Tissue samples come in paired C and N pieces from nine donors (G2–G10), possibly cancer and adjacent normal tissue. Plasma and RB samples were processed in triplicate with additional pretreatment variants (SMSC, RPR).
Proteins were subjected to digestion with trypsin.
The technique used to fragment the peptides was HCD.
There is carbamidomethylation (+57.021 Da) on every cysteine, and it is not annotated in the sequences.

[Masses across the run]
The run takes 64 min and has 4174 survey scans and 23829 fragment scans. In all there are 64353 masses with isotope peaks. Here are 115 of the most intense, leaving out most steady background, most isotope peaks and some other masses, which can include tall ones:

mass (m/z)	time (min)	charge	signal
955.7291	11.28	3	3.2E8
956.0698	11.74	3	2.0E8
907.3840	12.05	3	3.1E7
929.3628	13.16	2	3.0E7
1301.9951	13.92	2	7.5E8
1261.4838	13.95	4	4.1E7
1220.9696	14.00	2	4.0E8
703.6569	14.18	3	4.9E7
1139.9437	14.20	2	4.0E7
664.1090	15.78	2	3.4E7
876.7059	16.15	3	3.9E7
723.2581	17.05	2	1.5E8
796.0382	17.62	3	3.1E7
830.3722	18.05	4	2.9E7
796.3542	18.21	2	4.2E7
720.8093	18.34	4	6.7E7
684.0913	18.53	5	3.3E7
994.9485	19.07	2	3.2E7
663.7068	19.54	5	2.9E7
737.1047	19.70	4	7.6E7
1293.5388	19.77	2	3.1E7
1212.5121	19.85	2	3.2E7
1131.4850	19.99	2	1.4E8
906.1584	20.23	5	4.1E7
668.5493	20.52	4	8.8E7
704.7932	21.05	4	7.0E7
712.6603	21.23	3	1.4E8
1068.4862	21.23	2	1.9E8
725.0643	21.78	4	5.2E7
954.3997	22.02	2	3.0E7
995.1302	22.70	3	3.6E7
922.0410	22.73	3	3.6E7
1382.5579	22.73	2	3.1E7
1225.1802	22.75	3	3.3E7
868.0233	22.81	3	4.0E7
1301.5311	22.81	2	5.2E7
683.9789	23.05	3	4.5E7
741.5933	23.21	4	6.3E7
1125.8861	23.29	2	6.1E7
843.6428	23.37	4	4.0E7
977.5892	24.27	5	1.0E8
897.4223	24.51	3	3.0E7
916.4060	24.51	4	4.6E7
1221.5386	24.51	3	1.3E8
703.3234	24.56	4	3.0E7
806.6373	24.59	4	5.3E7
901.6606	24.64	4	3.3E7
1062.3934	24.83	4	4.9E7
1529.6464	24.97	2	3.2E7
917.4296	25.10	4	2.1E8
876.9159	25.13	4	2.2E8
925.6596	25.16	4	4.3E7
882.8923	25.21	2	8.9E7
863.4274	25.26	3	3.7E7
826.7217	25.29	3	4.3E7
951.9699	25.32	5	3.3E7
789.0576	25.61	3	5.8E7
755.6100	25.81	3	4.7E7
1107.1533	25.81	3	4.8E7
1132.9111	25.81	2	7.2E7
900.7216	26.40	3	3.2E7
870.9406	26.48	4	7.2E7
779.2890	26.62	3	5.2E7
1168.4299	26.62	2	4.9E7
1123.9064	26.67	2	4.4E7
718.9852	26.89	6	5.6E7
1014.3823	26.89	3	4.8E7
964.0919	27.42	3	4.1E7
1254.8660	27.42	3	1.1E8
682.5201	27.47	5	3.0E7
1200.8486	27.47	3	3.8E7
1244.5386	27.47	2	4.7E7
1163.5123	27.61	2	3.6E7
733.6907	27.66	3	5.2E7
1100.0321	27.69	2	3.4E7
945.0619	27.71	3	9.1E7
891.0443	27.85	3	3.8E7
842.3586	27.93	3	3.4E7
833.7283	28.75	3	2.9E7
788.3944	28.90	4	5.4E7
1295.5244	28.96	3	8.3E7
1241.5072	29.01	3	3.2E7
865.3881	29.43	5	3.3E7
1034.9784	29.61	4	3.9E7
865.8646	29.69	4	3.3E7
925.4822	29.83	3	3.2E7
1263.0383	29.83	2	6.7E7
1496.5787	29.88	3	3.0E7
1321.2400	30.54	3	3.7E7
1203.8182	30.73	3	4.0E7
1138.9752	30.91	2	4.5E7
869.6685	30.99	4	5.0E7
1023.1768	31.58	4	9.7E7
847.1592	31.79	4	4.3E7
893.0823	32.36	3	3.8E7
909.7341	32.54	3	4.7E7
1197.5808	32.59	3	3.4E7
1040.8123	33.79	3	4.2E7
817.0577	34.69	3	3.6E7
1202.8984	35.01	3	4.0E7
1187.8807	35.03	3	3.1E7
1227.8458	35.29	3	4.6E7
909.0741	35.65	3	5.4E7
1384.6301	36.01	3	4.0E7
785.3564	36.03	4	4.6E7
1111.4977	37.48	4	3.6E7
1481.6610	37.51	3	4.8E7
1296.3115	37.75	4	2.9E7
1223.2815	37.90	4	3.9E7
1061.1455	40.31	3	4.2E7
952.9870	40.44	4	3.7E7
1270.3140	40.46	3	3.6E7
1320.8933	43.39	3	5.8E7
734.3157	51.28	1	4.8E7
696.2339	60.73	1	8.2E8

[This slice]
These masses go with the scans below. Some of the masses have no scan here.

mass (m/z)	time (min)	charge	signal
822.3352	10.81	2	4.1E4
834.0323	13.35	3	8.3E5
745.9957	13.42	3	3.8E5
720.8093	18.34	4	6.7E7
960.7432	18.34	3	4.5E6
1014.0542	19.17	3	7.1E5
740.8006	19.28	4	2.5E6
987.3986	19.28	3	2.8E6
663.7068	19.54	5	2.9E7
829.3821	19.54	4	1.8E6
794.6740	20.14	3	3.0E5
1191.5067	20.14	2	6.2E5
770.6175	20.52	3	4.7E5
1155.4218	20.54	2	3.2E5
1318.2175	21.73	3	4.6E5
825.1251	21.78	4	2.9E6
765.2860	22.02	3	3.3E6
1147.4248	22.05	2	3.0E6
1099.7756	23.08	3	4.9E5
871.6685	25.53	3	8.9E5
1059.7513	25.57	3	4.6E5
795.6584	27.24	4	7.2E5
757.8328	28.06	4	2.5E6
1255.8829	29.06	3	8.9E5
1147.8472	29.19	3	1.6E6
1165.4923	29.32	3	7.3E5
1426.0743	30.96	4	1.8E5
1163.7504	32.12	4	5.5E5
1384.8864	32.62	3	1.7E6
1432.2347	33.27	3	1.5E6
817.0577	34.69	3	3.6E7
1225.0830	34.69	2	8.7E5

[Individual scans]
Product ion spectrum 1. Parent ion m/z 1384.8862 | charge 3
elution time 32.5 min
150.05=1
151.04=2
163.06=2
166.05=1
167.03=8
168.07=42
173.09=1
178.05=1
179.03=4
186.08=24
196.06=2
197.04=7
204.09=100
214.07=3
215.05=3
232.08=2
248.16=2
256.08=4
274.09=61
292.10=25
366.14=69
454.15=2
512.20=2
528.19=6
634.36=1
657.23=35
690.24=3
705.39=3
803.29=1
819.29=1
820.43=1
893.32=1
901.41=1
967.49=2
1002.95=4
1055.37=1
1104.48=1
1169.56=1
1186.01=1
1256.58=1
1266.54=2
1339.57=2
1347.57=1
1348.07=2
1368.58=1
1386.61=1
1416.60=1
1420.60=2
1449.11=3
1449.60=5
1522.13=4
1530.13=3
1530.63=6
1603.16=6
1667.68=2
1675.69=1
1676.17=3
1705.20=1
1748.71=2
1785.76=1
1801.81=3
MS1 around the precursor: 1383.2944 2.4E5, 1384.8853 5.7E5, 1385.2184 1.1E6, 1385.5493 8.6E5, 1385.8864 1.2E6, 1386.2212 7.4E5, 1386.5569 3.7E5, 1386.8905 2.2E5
Likeliest peptide: TAVN[Glycan:HexNAc4Hex5Fuc1NeuAc2]CSSDFDACLITK
ID confidence: 90%
Assigned peaks: 168.07 HexNAc-2H2O oxonium | 173.09 b2 | 186.08 HexNAc-H2O oxonium | 204.09 HexNAc oxonium | 248.16 y2 | 274.09 NeuAc-H2O oxonium | 292.10 NeuAc oxonium | 366.14 HexHexNAc oxonium | 512.20 HexHexNAcFuc oxonium | 528.19 Hex2HexNAc oxonium | 634.36 y5 | 657.23 HexHexNAcNeuAc oxonium | 705.39 y6 | 820.43 y7 | 901.41 Y0++ | 967.49 y8 | 1002.95 Y1++ | 1104.48 Y2++ | 1169.56 y10 | 1256.58 y11 | 1266.54 Y4++ | 1347.57 Y5++ | 1348.07 Y5++ 13C | 1416.60 y12 | 1530.63 y13 | 1801.81 Y0

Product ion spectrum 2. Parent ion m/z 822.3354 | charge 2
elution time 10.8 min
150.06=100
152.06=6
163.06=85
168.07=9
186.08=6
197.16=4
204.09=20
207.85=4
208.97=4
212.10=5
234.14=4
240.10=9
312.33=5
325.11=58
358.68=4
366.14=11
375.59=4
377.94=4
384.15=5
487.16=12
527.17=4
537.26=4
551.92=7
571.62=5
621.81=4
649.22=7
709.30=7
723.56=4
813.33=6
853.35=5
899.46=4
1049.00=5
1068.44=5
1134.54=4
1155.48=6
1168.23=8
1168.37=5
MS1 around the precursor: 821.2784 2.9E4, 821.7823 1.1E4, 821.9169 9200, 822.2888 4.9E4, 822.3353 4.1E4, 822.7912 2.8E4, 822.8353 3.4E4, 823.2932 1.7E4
Likeliest peptide: EQSGSSTNGSN[Deamidated]GSESSK
ID confidence: 85%
Assigned peaks: 234.14 y2 | 240.10 b2-H2O | 384.15 b4-H2O | 709.30 y7 | 813.33 prec-H2O++ | 853.35 y9 | 1068.44 y11 | 1155.48 y12

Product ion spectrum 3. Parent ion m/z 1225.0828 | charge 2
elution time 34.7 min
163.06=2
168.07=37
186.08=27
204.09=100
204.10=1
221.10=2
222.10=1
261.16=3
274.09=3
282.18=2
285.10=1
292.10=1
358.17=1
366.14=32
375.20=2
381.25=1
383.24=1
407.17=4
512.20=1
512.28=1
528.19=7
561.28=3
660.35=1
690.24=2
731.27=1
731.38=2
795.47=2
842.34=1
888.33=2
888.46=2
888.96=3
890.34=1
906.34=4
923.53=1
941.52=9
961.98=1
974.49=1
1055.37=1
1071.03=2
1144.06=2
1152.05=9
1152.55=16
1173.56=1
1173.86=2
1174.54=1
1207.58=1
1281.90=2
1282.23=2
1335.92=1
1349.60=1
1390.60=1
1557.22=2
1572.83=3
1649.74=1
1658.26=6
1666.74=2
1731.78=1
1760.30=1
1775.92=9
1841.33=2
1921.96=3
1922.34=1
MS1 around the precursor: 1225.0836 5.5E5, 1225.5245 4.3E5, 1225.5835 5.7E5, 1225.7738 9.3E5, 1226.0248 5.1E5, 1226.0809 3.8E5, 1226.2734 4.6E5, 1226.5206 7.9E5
Likeliest peptide: TNSTFVQALVEHVK with an N-glycan of about 876 Da, composition not settled
ID confidence: 90%
Assigned peaks: 168.07 HexNAc-2H2O oxonium | 186.08 HexNAc-H2O oxonium | 204.09 HexNAc oxonium | 366.14 HexHexNAc oxonium | 383.24 y3 | 512.20 HexHexNAcFuc oxonium | 512.28 y4 | 528.19 Hex2HexNAc oxonium | 795.47 y7 | 888.46 Y1++ | 888.96 Y1++ 13C | 923.53 y8 | 1071.03 Y3++ | 1152.05 Y4++ | 1152.55 Y4++ 13C | 1173.56 b11-NH3 | 1572.83 Y0 | 1775.92 Y1 | 1921.96 Y1+Fuc

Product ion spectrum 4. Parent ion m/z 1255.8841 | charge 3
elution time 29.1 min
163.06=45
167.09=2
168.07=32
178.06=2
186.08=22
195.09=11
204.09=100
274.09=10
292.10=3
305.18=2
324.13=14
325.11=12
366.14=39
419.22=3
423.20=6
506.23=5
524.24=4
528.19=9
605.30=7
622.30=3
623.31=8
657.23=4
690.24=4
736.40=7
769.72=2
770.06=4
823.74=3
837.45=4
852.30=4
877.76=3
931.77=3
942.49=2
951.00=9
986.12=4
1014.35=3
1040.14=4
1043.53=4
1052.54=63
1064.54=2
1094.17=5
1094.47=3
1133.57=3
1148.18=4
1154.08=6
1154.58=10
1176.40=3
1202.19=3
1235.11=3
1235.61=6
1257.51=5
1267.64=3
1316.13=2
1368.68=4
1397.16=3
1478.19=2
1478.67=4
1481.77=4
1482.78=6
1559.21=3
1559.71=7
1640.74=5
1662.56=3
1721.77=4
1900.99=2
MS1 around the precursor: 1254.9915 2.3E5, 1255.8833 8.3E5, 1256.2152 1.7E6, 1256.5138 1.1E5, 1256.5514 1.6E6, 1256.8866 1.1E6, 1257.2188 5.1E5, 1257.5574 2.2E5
Likeliest peptide: GHEVTVLTSSASTLVNASK with an N-glycan of about 1865 Da, composition not settled
ID confidence: 90%
Assigned peaks: 167.09 a2 | 168.07 HexNAc-2H2O oxonium | 186.08 HexNAc-H2O oxonium | 195.09 b2 | 204.09 HexNAc oxonium | 305.18 y3 | 324.13 b3 | 366.14 HexHexNAc oxonium | 419.22 y4 | 423.20 b4 | 506.23 b5-H2O | 524.24 b5 | 528.19 Hex2HexNAc oxonium | 605.30 b6-H2O | 623.31 b6 | 736.40 b7 | 769.72 Y2+++ | 770.06 Y2+++ 13C | 823.74 Y3+++ | 837.45 b8 | 877.76 Y4+++ | 931.77 Y5+++ | 951.00 Y0++ | 1052.54 Y1++ | 1154.08 Y2++ | 1154.58 Y2++ 13C | 1235.11 Y3++ | 1235.61 Y3++ 13C | 1316.13 Y4++ | 1397.16 Y5++ | 1482.78 b15 | 1900.99 Y0

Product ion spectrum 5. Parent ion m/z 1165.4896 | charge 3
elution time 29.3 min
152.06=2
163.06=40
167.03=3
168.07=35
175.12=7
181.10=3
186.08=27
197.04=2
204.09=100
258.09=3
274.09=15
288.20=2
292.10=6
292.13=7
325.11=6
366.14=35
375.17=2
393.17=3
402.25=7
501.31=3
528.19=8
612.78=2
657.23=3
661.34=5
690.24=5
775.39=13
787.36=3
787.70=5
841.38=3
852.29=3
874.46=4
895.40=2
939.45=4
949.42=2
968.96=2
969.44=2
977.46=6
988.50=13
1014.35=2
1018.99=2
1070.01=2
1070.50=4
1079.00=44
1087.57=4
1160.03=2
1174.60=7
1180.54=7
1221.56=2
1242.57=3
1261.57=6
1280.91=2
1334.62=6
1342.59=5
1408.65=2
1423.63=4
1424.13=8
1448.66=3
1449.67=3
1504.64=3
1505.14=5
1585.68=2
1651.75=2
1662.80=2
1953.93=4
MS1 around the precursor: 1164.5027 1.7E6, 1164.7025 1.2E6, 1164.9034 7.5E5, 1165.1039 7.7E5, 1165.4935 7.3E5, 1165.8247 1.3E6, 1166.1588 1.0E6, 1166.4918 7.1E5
Likeliest peptide: YQTLNCSVNVNCVNIR carrying about 1541 Da of N-glycan of unsettled composition
ID confidence: 90%
Assigned peaks: 168.07 HexNAc-2H2O oxonium | 175.12 y1 | 186.08 HexNAc-H2O oxonium | 204.09 HexNAc oxonium | 288.20 y2 | 292.13 b2 | 366.14 HexHexNAc oxonium | 375.17 b3-H2O | 393.17 b3 | 402.25 y3 | 501.31 y4 | 528.19 Hex2HexNAc oxonium | 661.34 y5 | 775.39 y6 | 787.36 Y2+++ | 787.70 Y2+++ 13C | 841.38 Y3+++ | 874.46 y7 | 895.40 Y4+++ | 977.46 Y0++ | 988.50 y8 | 1079.00 Y1++ | 1087.57 y9 | 1174.60 y10 | 1180.54 Y2++ | 1261.57 Y3++ | 1334.62 y11 | 1342.59 Y4++ | 1423.63 Y5++ | 1424.13 Y5++ 13C | 1448.66 y12 | 1449.67 y12 13C | 1662.80 y14 | 1953.93 Y0

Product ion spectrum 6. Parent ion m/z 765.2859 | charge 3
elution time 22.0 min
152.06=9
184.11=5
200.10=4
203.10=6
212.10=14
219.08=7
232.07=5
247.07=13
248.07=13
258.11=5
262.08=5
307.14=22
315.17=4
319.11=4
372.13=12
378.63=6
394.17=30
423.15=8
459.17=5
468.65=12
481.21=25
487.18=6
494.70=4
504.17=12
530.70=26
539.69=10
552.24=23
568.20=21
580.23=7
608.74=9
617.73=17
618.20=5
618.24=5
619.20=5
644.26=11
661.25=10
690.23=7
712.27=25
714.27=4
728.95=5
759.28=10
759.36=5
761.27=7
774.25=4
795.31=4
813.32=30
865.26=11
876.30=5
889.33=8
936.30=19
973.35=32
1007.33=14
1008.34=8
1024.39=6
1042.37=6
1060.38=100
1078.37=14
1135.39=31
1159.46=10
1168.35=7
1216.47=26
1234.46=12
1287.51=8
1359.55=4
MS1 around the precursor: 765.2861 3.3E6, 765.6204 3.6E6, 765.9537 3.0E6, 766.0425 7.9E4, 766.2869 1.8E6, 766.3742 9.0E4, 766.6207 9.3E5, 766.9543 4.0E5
Likeliest peptide: MDPNCSCAAAGVSCTCASSCK
ID confidence: 99%
Assigned peaks: 184.11 int(PN-CO) | 200.10 int(AAG) | 212.10 int(PN) | 219.08 a2 | 232.07 int(CA) | 247.07 b2 | 248.07 int(CS) | 262.08 int(CT) | 307.14 y2 | 315.17 int(AGVS) | 319.11 int(SCA) | 372.13 int(PNC) | 394.17 y3 | 459.17 int(PNCS) | 481.21 y4 | 487.18 y8++ | 530.70 y9++ | 552.24 y5 | 580.23 y10++ | 608.74 y11++ | 618.20 b5 | 619.20 int(PNCSC) | 644.26 y12++ | 690.23 int(PNCSCA) | 712.27 y6 | 759.28 prec-H2O+++ | 795.31 y15++ | 813.32 y7 | 865.26 b7 | 936.30 b8 | 973.35 y8 | 1007.33 b9 | 1024.39 y19++ | 1042.37 y9-H2O | 1060.38 y9 | 1078.37 b10 | 1135.39 b11 | 1159.46 y10 | 1216.47 y11 | 1234.46 b12 | 1287.51 y12

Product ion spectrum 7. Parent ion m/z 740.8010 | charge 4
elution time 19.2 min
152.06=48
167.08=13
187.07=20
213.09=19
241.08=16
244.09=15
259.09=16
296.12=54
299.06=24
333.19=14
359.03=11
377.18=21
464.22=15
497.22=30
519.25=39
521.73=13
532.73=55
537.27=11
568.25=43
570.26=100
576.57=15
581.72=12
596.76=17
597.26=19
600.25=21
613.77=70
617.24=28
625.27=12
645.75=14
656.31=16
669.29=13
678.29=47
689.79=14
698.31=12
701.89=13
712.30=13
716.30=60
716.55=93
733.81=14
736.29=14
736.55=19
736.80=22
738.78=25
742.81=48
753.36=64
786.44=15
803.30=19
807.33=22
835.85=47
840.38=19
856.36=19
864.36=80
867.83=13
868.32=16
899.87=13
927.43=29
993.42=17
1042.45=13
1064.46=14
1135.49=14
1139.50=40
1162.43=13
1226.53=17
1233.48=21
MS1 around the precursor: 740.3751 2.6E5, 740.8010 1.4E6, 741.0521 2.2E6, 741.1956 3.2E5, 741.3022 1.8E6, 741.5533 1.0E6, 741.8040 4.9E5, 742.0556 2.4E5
Likeliest peptide: S[Phospho]PEGPREEEAAGGEEESPDSSPHGEASR
ID confidence: 98%
Assigned peaks: 167.08 b2-H3PO4 | 187.07 int(EG) | 213.09 int(PD) | 241.08 int(EE-H2O) | 244.09 int(GGE) | 259.09 int(EE) | 296.12 b3-H3PO4 | 333.19 y3 | 377.18 y7++ | 464.22 y9++ | 497.22 b9-H3PO4++ | 519.25 y5 | 521.73 y10++ | 532.73 b10-H3PO4++ | 568.25 b11-H3PO4++ | 570.26 y11++ | 576.57 y17+++ | 581.72 b10++ | 596.76 b12-H3PO4++ | 597.26 b12-H3PO4++ 13C | 600.25 y18+++ | 613.77 y12++ | 617.24 b11++ | 625.27 b13-H3PO4++ | 645.75 b12++ | 656.31 y6 | 669.29 y13-H2O++ | 678.29 y13++ | 689.79 b14-H3PO4++ | 716.30 prec-H3PO4++++ | 716.55 prec-H3PO4++++ 13C | 733.81 y14-H2O++ | 736.29 prec-H2O++++ | 736.55 prec-NH3++++ | 736.80 prec-NH3++++ 13C | 738.78 b14++ | 742.81 y14++ | 753.36 y7 | 803.30 b15++ | 807.33 y15++ | 835.85 y16++ | 856.36 y25+++ | 864.36 y17++ | 867.83 b16++ | 868.32 b16++ 13C | 899.87 y18++ | 927.43 y9 | 993.42 b9-H3PO4 | 1042.45 y10 | 1064.46 b10-H3PO4 | 1135.49 b11-H3PO4 | 1139.50 y11 | 1162.43 b10 | 1226.53 y12 | 1233.48 b11

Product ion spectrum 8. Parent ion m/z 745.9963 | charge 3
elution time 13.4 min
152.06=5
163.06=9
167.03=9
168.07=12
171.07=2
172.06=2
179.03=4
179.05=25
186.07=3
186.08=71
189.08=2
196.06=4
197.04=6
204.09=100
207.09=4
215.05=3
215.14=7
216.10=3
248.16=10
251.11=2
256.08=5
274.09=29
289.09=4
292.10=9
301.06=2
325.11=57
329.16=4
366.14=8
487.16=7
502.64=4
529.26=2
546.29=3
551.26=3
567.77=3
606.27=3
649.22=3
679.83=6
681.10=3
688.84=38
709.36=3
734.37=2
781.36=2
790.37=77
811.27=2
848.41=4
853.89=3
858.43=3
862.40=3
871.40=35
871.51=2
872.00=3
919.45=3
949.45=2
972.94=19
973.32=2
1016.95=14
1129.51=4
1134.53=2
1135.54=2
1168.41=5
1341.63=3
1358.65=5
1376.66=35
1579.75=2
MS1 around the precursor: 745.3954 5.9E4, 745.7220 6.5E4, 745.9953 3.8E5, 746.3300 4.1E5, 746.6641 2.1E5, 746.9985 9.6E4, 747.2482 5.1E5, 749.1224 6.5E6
Likeliest peptide: EISQANKNEDTK, carrying O-linked sugar of composition HexNAc2Hex1NeuAc1 (+859.307 Da) at an undetermined site
ID confidence: 90%
Assigned peaks: 168.07 HexNAc-2H2O oxonium | 186.08 HexNAc-H2O oxonium | 204.09 HexNAc oxonium | 215.14 a2 | 216.10 int(SQ) | 248.16 y2 | 274.09 NeuAc-H2O oxonium | 292.10 NeuAc oxonium | 366.14 HexHexNAc oxonium | 529.26 b5 | 567.77 y10++ | 606.27 y5 | 688.84 Y0++ | 734.37 y6 | 790.37 Y1++ | 848.41 y7 | 919.45 y8 | 1129.51 b10 | 1134.53 y10 | 1135.54 y10 13C | 1376.66 Y0 | 1579.75 Y1

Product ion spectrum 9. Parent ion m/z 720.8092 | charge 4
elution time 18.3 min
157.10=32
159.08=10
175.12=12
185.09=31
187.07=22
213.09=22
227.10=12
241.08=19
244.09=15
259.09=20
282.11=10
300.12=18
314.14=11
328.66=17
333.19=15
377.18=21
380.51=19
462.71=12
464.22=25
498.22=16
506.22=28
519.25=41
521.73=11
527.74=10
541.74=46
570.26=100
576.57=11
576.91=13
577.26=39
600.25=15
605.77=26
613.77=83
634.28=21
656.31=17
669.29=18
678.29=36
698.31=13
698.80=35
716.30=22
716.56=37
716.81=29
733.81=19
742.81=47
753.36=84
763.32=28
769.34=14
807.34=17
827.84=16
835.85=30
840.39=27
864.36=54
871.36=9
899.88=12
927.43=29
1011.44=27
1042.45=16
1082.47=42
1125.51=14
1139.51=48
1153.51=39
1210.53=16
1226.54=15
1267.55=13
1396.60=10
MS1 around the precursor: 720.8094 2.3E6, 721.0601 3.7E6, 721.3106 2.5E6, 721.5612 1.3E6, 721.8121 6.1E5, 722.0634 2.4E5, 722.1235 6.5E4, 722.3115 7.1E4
Relative to scan 7, the neutral mass is about 79.97 Da lighter. Shared peaks include that scan's y13++, y14++, y15++, y16++, y17++, y17+++, y18++ and y18+++. Shifted by that mass, divided by the ion's charge: that scan's b10 to 1082.47, b10++ to 541.74, b11 to 1153.51, b11++ to 577.26, b12++ to 605.77.
Likeliest peptide: SPEGPREEEAAGGEEESPDSSPHGEASR
ID confidence: 98%
Assigned peaks: 157.10 a2 | 159.08 int(AS) | 175.12 y1 | 185.09 b2 | 187.07 int(EG) | 213.09 int(PD) | 227.10 int(PE) | 241.08 int(EE-H2O) | 244.09 int(GGE) | 259.09 int(EE) | 282.11 int(SPD-H2O) | 300.12 int(SPD) | 314.14 b3 | 328.66 y6++ | 333.19 y3 | 380.51 y11+++ | 464.22 y9++ | 506.22 b9++ | 519.25 y5 | 521.73 y10++ | 541.74 b10++ | 570.26 y11++ | 576.57 y17+++ | 576.91 y17+++ 13C | 577.26 b11++ | 600.25 y18+++ | 605.77 b12++ | 613.77 y12++ | 634.28 b13++ | 656.31 y6 | 669.29 y13-H2O++ | 678.29 y13++ | 698.80 b14++ | 716.30 prec-H2O++++ | 716.56 prec-NH3++++ | 716.81 prec-NH3++++ 13C | 733.81 y14-H2O++ | 742.81 y14++ | 763.32 b15++ | 807.34 y15++ | 827.84 b16++ | 835.85 y16++ | 840.39 y8 | 864.36 y17++ | 871.36 b17++ | 899.88 y18++ | 927.43 y9 | 1011.44 b9 | 1042.45 y10 | 1082.47 b10 | 1125.51 a11 | 1139.51 y11 | 1153.51 b11 | 1210.53 b12 | 1226.54 y12 | 1267.55 b13 | 1396.60 b14

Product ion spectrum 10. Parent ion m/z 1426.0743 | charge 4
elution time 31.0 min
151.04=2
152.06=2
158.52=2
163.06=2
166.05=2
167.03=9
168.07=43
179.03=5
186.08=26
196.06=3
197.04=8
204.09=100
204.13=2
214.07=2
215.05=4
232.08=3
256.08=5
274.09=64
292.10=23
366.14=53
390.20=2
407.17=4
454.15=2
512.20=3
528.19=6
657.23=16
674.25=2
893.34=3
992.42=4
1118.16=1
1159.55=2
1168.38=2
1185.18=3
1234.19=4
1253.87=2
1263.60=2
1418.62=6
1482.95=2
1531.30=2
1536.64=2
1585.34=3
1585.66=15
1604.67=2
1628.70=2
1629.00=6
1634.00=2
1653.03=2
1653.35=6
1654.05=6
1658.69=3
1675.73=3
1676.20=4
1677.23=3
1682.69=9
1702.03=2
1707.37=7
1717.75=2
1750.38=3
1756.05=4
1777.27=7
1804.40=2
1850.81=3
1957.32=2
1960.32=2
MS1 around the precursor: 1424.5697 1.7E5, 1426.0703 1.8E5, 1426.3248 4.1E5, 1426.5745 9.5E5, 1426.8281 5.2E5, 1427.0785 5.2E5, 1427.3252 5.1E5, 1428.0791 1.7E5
Likeliest peptide: unknown

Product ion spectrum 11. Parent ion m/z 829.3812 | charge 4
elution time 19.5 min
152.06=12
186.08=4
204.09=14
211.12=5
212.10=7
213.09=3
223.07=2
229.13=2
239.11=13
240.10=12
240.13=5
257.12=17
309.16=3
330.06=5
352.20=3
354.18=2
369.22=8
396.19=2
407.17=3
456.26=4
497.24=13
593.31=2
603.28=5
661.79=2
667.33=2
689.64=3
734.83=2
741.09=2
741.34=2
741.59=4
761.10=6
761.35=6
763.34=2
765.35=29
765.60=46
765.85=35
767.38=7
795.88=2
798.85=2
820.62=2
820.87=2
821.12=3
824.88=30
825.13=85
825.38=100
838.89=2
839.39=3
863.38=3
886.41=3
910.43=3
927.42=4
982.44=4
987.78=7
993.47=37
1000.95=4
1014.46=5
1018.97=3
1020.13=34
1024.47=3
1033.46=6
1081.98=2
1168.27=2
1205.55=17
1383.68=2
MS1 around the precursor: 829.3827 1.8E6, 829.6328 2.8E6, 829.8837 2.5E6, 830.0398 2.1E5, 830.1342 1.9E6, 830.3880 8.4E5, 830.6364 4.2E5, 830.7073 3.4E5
Likeliest peptide: QQPPNSFSQQHSETQGAEKPDPESSHSPPR
ID confidence: 99%
Assigned peaks: 212.10 int(PN) | 213.09 int(PD) | 229.13 a2 | 239.11 b2-H2O | 240.10 b2-NH3 | 257.12 b2 | 309.16 int(PPN) | 352.20 y3-NH3 | 354.18 b3 | 369.22 y3 | 396.19 int(PPNS) | 456.26 y4 | 497.24 y9++ | 593.31 y5 | 603.28 y11++ | 667.33 y12++ | 741.09 y27++++ | 741.34 y27++++ 13C | 741.59 y27++++ 13C2 | 765.35 y28++++ | 765.60 y28++++ 13C | 765.85 y28++++ 13C2 | 767.38 y7 | 795.88 y15++ | 798.85 b14++ | 824.88 prec-H2O++++ | 825.13 prec-NH3++++ | 825.38 prec-NH3++++ 13C | 839.39 y23+++ | 886.41 b8 | 910.43 y17++ | 987.78 y27+++ | 993.47 y9 | 1014.46 b9 | 1020.13 y28+++ | 1205.55 y11

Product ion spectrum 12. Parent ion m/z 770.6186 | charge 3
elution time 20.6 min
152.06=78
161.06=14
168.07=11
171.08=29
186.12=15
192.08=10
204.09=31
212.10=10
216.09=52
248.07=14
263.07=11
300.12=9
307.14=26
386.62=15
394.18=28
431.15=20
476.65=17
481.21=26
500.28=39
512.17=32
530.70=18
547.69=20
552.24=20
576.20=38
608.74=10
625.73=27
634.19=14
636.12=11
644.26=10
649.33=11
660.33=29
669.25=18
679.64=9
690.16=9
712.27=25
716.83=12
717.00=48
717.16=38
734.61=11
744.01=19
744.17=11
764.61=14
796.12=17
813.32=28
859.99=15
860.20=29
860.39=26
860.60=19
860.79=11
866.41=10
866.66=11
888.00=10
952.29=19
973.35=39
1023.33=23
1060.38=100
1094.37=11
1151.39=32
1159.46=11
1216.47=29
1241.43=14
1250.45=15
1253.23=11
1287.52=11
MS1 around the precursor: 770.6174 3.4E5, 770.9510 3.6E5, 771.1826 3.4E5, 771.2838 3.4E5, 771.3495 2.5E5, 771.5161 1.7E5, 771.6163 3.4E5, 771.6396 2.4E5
Relative to scan 6, the neutral mass is about 16.00 Da heavier. Recurring here: that scan's y8, y9, y9++, y10, y11, y11++, y12 and y12++. Moved by the same mass: scan 6's b2 to 263.07, b5 to 634.19, b8 to 952.29, b9 to 1023.33, b10 to 1094.37.
Likeliest peptide: M[Oxidation]DPNCSCAAAGVSCTCASSCK
ID confidence: 99%
Assigned peaks: 263.07 b2 | 307.14 y2 | 394.18 y3 | 481.21 y4 | 530.70 y9++ | 552.24 y5 | 608.74 y11++ | 634.19 b5 | 644.26 y12++ | 712.27 y6 | 764.61 prec-H2O+++ | 813.32 y7 | 952.29 b8 | 973.35 y8 | 1023.33 b9 | 1060.38 y9 | 1094.37 b10 | 1151.39 b11 | 1159.46 y10 | 1216.47 y11 | 1250.45 b12 | 1287.52 y12

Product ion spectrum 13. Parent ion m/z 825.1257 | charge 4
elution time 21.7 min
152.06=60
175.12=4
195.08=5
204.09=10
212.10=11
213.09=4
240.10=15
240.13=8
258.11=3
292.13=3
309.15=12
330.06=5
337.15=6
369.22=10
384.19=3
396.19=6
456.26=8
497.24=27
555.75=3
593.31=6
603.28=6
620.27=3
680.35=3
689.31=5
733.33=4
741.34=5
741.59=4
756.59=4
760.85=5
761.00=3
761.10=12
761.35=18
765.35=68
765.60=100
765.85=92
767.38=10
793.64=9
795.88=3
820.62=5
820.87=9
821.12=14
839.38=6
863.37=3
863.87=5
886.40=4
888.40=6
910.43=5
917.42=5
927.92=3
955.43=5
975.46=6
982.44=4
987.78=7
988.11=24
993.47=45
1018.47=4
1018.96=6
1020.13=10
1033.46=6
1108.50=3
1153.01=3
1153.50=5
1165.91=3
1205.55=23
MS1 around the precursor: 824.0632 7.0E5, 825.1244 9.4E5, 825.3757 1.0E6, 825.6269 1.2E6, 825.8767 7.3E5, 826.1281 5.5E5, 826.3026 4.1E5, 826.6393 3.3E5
Against scan 11, the neutral mass is about 17.02 Da lighter. Shared peaks include that scan's y11, y11++, y15++, y17++, y23+++, y27+++, y28+++ and y28++++. Shifted by that mass: that scan's b2 to 240.10, b3 to 337.15.
Likeliest peptide: [Gln->pyro-Glu]-QQPPNSFSQQHSETQGAEKPDPESSHSPPR
ID confidence: 99%
Assigned peaks: 175.12 y1 | 212.10 a2 | 240.10 b2 | 258.11 int(GAE) | 309.15 a3 | 337.15 b3 | 369.22 y3 | 384.19 y7++ | 396.19 int(PPNS) | 456.26 y4 | 497.24 y9++ | 593.31 y5 | 603.28 y11++ | 680.35 y6 | 765.35 y28++++ | 765.60 y28++++ 13C | 765.85 y28++++ 13C2 | 767.38 y7 | 795.88 y15++ | 820.62 prec-H2O++++ | 820.87 prec-NH3++++ | 821.12 prec-NH3++++ 13C | 839.38 y23+++ | 888.40 y24+++ | 910.43 y17++ | 917.42 y25+++ | 955.43 y26+++ | 975.46 y9-H2O | 987.78 y27+++ | 988.11 y27+++ 13C | 993.47 y9 | 1018.47 y19++ | 1018.96 y19++ 13C | 1020.13 y28+++ | 1108.50 y10 | 1153.01 b21++ | 1153.50 b21++ 13C | 1205.55 y11

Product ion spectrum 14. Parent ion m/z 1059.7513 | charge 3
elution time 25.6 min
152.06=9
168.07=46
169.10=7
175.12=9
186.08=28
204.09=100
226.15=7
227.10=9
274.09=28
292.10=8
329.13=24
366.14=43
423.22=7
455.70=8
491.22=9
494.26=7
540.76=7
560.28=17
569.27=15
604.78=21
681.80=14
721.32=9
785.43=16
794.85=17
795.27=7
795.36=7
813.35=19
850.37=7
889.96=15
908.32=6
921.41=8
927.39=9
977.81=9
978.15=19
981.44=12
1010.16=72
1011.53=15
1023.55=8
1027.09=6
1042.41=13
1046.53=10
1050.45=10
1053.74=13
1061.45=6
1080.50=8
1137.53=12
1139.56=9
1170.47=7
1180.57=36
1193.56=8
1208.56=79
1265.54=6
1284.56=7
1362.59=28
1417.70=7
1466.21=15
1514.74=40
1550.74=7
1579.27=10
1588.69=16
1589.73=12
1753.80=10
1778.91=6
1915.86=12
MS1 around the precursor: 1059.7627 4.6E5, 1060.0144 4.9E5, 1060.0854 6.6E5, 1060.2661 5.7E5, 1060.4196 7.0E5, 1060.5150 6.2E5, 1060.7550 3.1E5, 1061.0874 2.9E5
Likeliest peptide: CPAPGDTQHS[Phospho]EEAEPEPSQEAESGSWER
ID confidence: 55%
Competing matches: CPAPGDT[Phospho]QHSEEAEPEPSQEAESGSWER, probability 30%
Localization is not certain.
Assigned peaks (top candidate): 175.12 y1 | 329.13 b3 | 681.80 y12++ | 721.32 y6 | 794.85 y14++ | 850.37 y7 | 908.32 b16++ | 921.41 y8 | 1027.09 prec-H3PO4+++ | 1050.45 y9 | 1053.74 prec-H2O+++ | 1265.54 y11 | 1362.59 y12 | 1588.69 y14

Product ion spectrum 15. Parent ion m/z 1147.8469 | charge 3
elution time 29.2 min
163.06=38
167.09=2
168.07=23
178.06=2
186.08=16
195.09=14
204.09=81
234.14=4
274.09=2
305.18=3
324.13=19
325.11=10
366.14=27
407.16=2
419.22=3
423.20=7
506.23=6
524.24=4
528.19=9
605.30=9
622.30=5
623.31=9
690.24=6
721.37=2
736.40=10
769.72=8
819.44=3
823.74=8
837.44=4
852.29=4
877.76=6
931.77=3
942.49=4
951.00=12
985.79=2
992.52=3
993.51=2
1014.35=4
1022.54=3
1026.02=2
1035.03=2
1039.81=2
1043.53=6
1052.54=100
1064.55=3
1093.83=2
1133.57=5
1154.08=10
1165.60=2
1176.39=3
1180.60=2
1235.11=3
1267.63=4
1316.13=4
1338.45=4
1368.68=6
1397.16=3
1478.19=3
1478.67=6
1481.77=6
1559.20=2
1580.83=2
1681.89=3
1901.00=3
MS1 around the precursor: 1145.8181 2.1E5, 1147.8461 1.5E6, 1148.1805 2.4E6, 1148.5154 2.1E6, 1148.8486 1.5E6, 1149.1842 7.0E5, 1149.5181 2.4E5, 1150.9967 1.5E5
Likeliest peptide: GHEVTVLTSSASTLVN[Glycan:HexNAc2Hex7]ASK
ID confidence: 90%
Assigned peaks: 167.09 a2 | 168.07 HexNAc-2H2O oxonium | 186.08 HexNAc-H2O oxonium | 195.09 b2 | 204.09 HexNAc oxonium | 234.14 y2 | 305.18 y3 | 324.13 b3 | 366.14 HexHexNAc oxonium | 419.22 y4 | 423.20 b4 | 506.23 b5-H2O | 524.24 b5 | 528.19 Hex2HexNAc oxonium | 605.30 b6-H2O | 623.31 b6 | 736.40 b7 | 769.72 Y2+++ | 819.44 b8-H2O | 823.74 Y3+++ | 837.44 b8 | 877.76 Y4+++ | 931.77 Y5+++ | 951.00 Y0++ | 1052.54 Y1++ | 1064.55 y11 | 1154.08 Y2++ | 1165.60 y12 | 1235.11 Y3++ | 1316.13 Y4++ | 1397.16 Y5++ | 1901.00 Y0

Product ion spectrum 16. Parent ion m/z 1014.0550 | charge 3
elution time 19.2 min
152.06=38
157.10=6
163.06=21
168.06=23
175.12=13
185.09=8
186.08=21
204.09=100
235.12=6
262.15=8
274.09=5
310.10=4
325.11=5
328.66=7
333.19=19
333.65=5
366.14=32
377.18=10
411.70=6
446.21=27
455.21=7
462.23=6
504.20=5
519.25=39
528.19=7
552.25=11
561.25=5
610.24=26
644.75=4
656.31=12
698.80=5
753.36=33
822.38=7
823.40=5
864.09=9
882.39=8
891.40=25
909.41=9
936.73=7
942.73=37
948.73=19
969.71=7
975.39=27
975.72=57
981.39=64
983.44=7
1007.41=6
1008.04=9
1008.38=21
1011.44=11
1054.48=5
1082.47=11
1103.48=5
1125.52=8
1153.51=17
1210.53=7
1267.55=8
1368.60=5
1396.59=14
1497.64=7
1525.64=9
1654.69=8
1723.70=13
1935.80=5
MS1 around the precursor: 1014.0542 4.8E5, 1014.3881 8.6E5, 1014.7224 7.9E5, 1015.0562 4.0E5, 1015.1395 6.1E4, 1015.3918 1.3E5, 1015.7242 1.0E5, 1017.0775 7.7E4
Against scan 7, this peptide measures about 79.97 Da heavier. The peaks in common include that scan's y3, y5 and y6. Moved by the same mass, divided by the ion's charge: that scan's y9++ to 504.20, y11++ to 610.24.
Likeliest peptide: SPEGPREEEAAGGEEES[Phospho]PDSS[Phospho]PHGEASR
ID confidence: 98%
Assigned peaks: 157.10 a2 | 175.12 y1 | 185.09 b2 | 235.12 int(PH) | 262.15 y2 | 328.66 y6++ | 333.19 y3 | 411.70 y8-H3PO4++ | 455.21 y9-H3PO4++ | 462.23 y4 | 504.20 y9++ | 519.25 y5 | 561.25 y11-H3PO4++ | 610.24 y11++ | 644.75 y12-H3PO4++ | 656.31 y6 | 698.80 b14++ | 822.38 y8-H3PO4 | 882.39 b8 | 909.41 y9-H3PO4 | 981.39 prec-H3PO4+++ | 983.44 a9 | 1008.04 prec-H2O+++ | 1008.38 prec-NH3+++ | 1011.44 b9 | 1054.48 a10 | 1082.47 b10 | 1125.52 a11 | 1153.51 b11 | 1210.53 b12 | 1267.55 b13 | 1368.60 a14 | 1396.59 b14 | 1497.64 a15 | 1525.64 b15 | 1654.69 b16 | 1723.70 b17-H3PO4

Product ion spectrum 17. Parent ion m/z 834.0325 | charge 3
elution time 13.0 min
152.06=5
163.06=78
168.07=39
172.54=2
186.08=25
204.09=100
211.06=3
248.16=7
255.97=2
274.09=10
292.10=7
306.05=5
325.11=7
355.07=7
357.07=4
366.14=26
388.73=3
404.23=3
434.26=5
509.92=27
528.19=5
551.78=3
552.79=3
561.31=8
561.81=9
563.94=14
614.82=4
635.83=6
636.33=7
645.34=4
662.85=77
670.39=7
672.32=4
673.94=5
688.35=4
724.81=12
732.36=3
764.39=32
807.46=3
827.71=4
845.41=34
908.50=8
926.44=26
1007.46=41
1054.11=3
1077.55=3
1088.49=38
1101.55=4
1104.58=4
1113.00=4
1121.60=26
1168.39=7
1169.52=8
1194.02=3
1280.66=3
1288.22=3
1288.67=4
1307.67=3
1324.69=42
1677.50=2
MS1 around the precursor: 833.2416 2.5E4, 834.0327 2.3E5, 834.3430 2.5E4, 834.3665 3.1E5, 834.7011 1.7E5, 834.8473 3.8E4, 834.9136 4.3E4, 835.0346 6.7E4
Likeliest peptide: NVTHHVSVTK, glycosylated (about 1378 Da of glycan, composition uncertain)
ID confidence: 90%
Assigned peaks: 168.07 HexNAc-2H2O oxonium | 186.08 HexNAc-H2O oxonium | 204.09 HexNAc oxonium | 248.16 y2 | 366.14 HexHexNAc oxonium | 404.23 y7++ | 434.26 y4 | 509.92 Y2+++ | 528.19 Hex2HexNAc oxonium | 561.31 Y0++ | 561.81 Y0++ 13C | 563.94 Y3+++ | 662.85 Y1++ | 670.39 y6 | 688.35 b6 | 764.39 Y2++ | 807.46 y7 | 845.41 Y3++ | 908.50 y8 | 926.44 Y4++ | 1007.46 Y5++ | 1121.60 Y0 | 1324.69 Y1

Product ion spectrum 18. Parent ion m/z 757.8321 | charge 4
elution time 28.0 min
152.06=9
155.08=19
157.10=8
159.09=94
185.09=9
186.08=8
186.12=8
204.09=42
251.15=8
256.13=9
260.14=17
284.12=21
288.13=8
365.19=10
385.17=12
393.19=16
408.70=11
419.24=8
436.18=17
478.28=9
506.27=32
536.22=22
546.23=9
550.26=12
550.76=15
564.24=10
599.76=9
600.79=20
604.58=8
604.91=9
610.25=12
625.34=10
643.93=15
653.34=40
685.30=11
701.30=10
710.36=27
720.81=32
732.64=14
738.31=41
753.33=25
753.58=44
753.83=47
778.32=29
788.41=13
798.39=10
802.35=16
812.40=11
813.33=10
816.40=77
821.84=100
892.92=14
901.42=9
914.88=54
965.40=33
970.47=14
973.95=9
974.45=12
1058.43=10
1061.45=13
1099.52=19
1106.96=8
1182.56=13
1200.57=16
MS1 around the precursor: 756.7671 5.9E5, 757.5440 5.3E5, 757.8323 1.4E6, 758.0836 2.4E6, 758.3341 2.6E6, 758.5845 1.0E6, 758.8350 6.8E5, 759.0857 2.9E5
Likeliest peptide: SPAHLFYPGETWSDAGNHCVTHQCEK
ID confidence: 99%
Assigned peaks: 155.08 int(PG) | 157.10 a2 | 159.09 Imm-W | 185.09 b2 | 251.15 int(HL) | 256.13 b3 | 260.14 int(TW-CO) | 284.12 int(PGE) | 288.13 int(TW) | 365.19 a4 | 385.17 int(PGET) | 393.19 b4 | 408.70 b7++ | 419.24 int(PAHL) | 436.18 y3 | 478.28 a5 | 506.27 b5 | 546.23 y4-H2O | 550.26 b10++ | 550.76 b10++ 13C | 564.24 y4 | 599.76 y9++ | 600.79 b11++ | 610.25 y15+++ | 625.34 a6 | 643.93 y16+++ | 653.34 b6 | 685.30 y11++ | 701.30 y5 | 720.81 y12++ | 738.31 y19+++ | 753.33 prec-H2O++++ | 753.58 prec-NH3++++ | 753.83 prec-NH3++++ 13C | 778.32 y13++ | 788.41 a7 | 798.39 b7-H2O | 802.35 y6 | 813.33 y14-NH3++ | 816.40 b7 | 821.84 y14++ | 901.42 y7 | 914.88 y15++ | 965.40 y16++ | 970.47 b9 | 1058.43 y18++ | 1061.45 y8 | 1099.52 b10 | 1106.96 y19++ | 1182.56 b11-H2O | 1200.57 b11

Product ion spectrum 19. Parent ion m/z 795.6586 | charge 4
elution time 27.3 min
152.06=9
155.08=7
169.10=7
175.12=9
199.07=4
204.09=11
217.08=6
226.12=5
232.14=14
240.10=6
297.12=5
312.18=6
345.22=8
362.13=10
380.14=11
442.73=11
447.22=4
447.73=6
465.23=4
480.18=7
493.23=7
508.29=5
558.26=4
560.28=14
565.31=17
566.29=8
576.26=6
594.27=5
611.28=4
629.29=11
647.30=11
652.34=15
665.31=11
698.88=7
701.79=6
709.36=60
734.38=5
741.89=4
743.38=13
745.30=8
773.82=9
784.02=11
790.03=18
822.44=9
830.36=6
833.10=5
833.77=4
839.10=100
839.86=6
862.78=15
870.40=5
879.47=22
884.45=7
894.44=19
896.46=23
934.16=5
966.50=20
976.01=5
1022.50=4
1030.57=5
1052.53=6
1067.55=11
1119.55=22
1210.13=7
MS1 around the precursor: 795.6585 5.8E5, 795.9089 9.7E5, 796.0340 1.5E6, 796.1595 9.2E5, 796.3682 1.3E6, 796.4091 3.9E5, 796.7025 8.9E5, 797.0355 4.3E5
Likeliest peptide: ESYITAPPGTAAAPAKPAPPATPGAPTSPAEHR
ID confidence: 90%
Assigned peaks: 155.08 int(PG) | 169.10 int(AP) | 175.12 y1 | 199.07 b2-H2O | 217.08 b2 | 226.12 int(PGA) | 312.18 y2 | 362.13 b3-H2O | 380.14 b3 | 447.73 y8++ | 465.23 a4 | 493.23 b4 | 560.28 y11++ | 576.26 b5-H2O | 594.27 b5 | 647.30 b6-H2O | 665.31 b6 | 743.38 y15++ | 839.10 y27+++ | 862.78 y28+++ | 894.44 y8 | 896.46 b19++ | 934.16 y30+++ | 966.50 y20-H2O++ | 1022.50 y10 | 1119.55 y11

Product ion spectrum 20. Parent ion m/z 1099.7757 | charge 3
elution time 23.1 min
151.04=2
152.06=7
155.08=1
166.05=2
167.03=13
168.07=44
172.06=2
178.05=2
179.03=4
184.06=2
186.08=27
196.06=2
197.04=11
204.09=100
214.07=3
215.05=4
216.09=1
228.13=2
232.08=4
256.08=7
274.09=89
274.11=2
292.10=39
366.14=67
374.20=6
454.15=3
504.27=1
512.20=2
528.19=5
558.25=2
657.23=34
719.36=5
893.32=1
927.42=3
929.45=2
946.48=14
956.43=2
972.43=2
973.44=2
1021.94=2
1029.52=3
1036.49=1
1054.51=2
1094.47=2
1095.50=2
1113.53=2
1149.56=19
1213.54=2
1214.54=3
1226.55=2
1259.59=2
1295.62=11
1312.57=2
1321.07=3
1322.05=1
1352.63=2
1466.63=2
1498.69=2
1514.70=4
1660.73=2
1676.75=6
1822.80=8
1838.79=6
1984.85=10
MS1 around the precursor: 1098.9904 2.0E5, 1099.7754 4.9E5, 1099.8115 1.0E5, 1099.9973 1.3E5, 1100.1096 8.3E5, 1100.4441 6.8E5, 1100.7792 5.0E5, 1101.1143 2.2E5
Likeliest peptide: N[Glycan:HexNAc4Hex5Fuc1NeuAc2]ISQDLEK
ID confidence: 90%
Assigned peaks: 168.07 HexNAc-2H2O oxonium | 186.08 HexNAc-H2O oxonium | 204.09 HexNAc oxonium | 228.13 b2 | 274.09 NeuAc-H2O oxonium | 292.10 NeuAc oxonium | 366.14 HexHexNAc oxonium | 504.27 y4 | 512.20 HexHexNAcFuc oxonium | 528.19 Hex2HexNAc oxonium | 558.25 b5 | 657.23 HexHexNAcNeuAc oxonium | 719.36 y6 | 946.48 Y0 | 1149.56 Y1 | 1295.62 Y1+Fuc | 1352.63 Y2 | 1498.69 Y2+Fuc | 1514.70 Y3 | 1676.75 Y4 | 1838.79 Y5

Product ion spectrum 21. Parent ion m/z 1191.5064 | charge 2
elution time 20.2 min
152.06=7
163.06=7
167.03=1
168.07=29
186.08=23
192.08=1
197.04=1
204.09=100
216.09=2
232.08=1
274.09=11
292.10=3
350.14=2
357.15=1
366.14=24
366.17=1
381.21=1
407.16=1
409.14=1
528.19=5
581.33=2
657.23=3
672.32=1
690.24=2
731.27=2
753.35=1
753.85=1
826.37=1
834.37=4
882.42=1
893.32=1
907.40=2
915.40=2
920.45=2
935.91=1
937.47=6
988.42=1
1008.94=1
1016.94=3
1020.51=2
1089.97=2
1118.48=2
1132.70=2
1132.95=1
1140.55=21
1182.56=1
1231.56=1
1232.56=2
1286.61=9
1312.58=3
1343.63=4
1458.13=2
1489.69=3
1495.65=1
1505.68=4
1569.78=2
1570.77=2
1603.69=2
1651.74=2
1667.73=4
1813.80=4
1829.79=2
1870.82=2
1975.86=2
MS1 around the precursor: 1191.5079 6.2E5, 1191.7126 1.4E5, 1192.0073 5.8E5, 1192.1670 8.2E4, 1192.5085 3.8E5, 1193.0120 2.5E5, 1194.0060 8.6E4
Likeliest peptide: NNQSLFSK with an N-glycan of about 1445 Da, composition not settled
ID confidence: 90%
Assigned peaks: 168.07 HexNAc-2H2O oxonium | 186.08 HexNAc-H2O oxonium | 204.09 HexNAc oxonium | 357.15 b3 | 366.14 HexHexNAc oxonium | 381.21 y3 | 528.19 Hex2HexNAc oxonium | 581.33 y5 | 672.32 Y2++ | 753.35 Y3++ | 753.85 Y3++ 13C | 834.37 Y4++ | 915.40 Y5++ | 937.47 Y0 | 1140.55 Y1 | 1286.61 Y1+Fuc | 1343.63 Y2 | 1489.69 Y2+Fuc | 1505.68 Y3 | 1667.73 Y4 | 1829.79 Y5

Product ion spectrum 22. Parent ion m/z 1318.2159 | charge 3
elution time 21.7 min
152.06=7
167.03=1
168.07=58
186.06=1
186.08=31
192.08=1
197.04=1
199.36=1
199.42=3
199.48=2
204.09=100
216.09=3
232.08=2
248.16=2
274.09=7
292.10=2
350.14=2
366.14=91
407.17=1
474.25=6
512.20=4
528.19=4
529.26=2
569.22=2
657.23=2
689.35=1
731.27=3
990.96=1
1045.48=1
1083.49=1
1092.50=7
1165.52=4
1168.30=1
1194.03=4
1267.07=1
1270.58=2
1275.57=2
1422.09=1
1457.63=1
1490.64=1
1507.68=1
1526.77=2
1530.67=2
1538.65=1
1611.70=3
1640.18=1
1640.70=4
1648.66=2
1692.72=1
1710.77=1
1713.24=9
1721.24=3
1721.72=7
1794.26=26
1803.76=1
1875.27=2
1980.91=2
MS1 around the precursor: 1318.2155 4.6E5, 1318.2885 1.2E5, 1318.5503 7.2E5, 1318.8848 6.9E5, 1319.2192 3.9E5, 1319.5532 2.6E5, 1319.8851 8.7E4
Likeliest peptide: GKDLDTDFTNNASQPETK plus an N-glycan near 1972 Da; its composition is open
ID confidence: 90%
Assigned peaks: 168.07 HexNAc-2H2O oxonium | 186.08 HexNAc-H2O oxonium | 204.09 HexNAc oxonium | 248.16 y2 | 366.14 HexHexNAc oxonium | 474.25 y4 | 512.20 HexHexNAcFuc oxonium | 528.19 Hex2HexNAc oxonium | 529.26 b5 | 689.35 y6 | 990.96 Y0++ | 1092.50 Y1++ | 1165.52 Y1+Fuc++ | 1194.03 Y2++ | 1267.07 Y2+Fuc++ | 1490.64 b14-NH3 | 1980.91 Y0

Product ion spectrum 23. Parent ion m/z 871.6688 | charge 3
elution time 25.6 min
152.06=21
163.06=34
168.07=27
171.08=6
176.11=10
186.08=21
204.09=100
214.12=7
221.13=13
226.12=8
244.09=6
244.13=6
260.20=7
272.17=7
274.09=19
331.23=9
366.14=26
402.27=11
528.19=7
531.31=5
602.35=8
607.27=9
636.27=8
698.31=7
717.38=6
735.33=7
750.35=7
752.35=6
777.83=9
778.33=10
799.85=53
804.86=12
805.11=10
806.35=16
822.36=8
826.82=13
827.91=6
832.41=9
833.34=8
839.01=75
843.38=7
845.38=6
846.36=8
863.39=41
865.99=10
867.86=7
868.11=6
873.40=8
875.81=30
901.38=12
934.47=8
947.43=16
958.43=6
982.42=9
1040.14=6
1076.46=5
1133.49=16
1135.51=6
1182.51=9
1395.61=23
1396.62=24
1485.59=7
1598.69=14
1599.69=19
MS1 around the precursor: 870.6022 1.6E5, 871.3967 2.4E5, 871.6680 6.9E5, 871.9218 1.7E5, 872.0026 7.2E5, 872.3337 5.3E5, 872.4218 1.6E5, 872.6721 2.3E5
Likeliest peptide: none found

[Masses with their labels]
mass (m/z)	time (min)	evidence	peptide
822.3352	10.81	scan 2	EQSGSSTNGSN[Deamidated]GSESSK
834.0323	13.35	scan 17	NVTHHVSVTK plus an N-glycan near 1378 Da; its composition is open
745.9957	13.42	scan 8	EISQANKNEDTK and O-linked sugar of composition HexNAc2Hex1NeuAc1 (+859.307 Da), position not fixed by the fragments
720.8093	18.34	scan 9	SPEGPREEEAAGGEEESPDSSPHGEASR
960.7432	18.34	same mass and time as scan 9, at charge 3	SPEGPREEEAAGGEEESPDSSPHGEASR
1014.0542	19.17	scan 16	SPEGPREEEAAGGEEES[Phospho]PDSS[Phospho]PHGEASR
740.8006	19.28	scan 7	S[Phospho]PEGPREEEAAGGEEESPDSSPHGEASR
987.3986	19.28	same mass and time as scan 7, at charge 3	S[Phospho]PEGPREEEAAGGEEESPDSSPHGEASR
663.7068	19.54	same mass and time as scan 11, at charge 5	QQPPNSFSQQHSETQGAEKPDPESSHSPPR
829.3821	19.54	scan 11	QQPPNSFSQQHSETQGAEKPDPESSHSPPR
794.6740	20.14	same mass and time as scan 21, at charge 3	NNQSLFSK plus an N-glycan near 1445 Da; its composition is open
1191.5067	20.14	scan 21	NNQSLFSK plus an N-glycan near 1445 Da; its composition is open
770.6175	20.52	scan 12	M[Oxidation]DPNCSCAAAGVSCTCASSCK
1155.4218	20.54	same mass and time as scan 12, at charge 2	M[Oxidation]DPNCSCAAAGVSCTCASSCK
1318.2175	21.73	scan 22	GKDLDTDFTNNASQPETK carrying about 1972 Da of N-glycan of unsettled composition
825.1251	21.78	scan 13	[Gln->pyro-Glu]-QQPPNSFSQQHSETQGAEKPDPESSHSPPR
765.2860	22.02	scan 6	MDPNCSCAAAGVSCTCASSCK
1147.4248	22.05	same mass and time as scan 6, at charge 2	MDPNCSCAAAGVSCTCASSCK
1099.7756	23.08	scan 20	N[Glycan:HexNAc4Hex5Fuc1NeuAc2]ISQDLEK
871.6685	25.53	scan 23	not assigned
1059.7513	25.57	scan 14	CPAPGDTQHS[Phospho]EEAEPEPSQEAESGSWER (site uncertain)
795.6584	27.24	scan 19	ESYITAPPGTAAAPAKPAPPATPGAPTSPAEHR
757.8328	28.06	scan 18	SPAHLFYPGETWSDAGNHCVTHQCEK
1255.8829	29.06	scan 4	GHEVTVLTSSASTLVNASK carrying about 1865 Da of N-glycan of unsettled composition
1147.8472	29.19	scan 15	GHEVTVLTSSASTLVN[Glycan:HexNAc2Hex7]ASK
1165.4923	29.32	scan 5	YQTLNCSVNVNCVNIR carrying about 1541 Da of N-glycan of unsettled composition
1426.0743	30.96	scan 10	not assigned
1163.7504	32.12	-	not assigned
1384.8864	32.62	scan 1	TAVN[Glycan:HexNAc4Hex5Fuc1NeuAc2]CSSDFDACLITK
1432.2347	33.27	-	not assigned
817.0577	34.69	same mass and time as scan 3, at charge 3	TNSTFVQALVEHVK carrying about 876 Da of N-glycan of unsettled composition
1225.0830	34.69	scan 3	TNSTFVQALVEHVK with an N-glycan of about 876 Da, composition not settled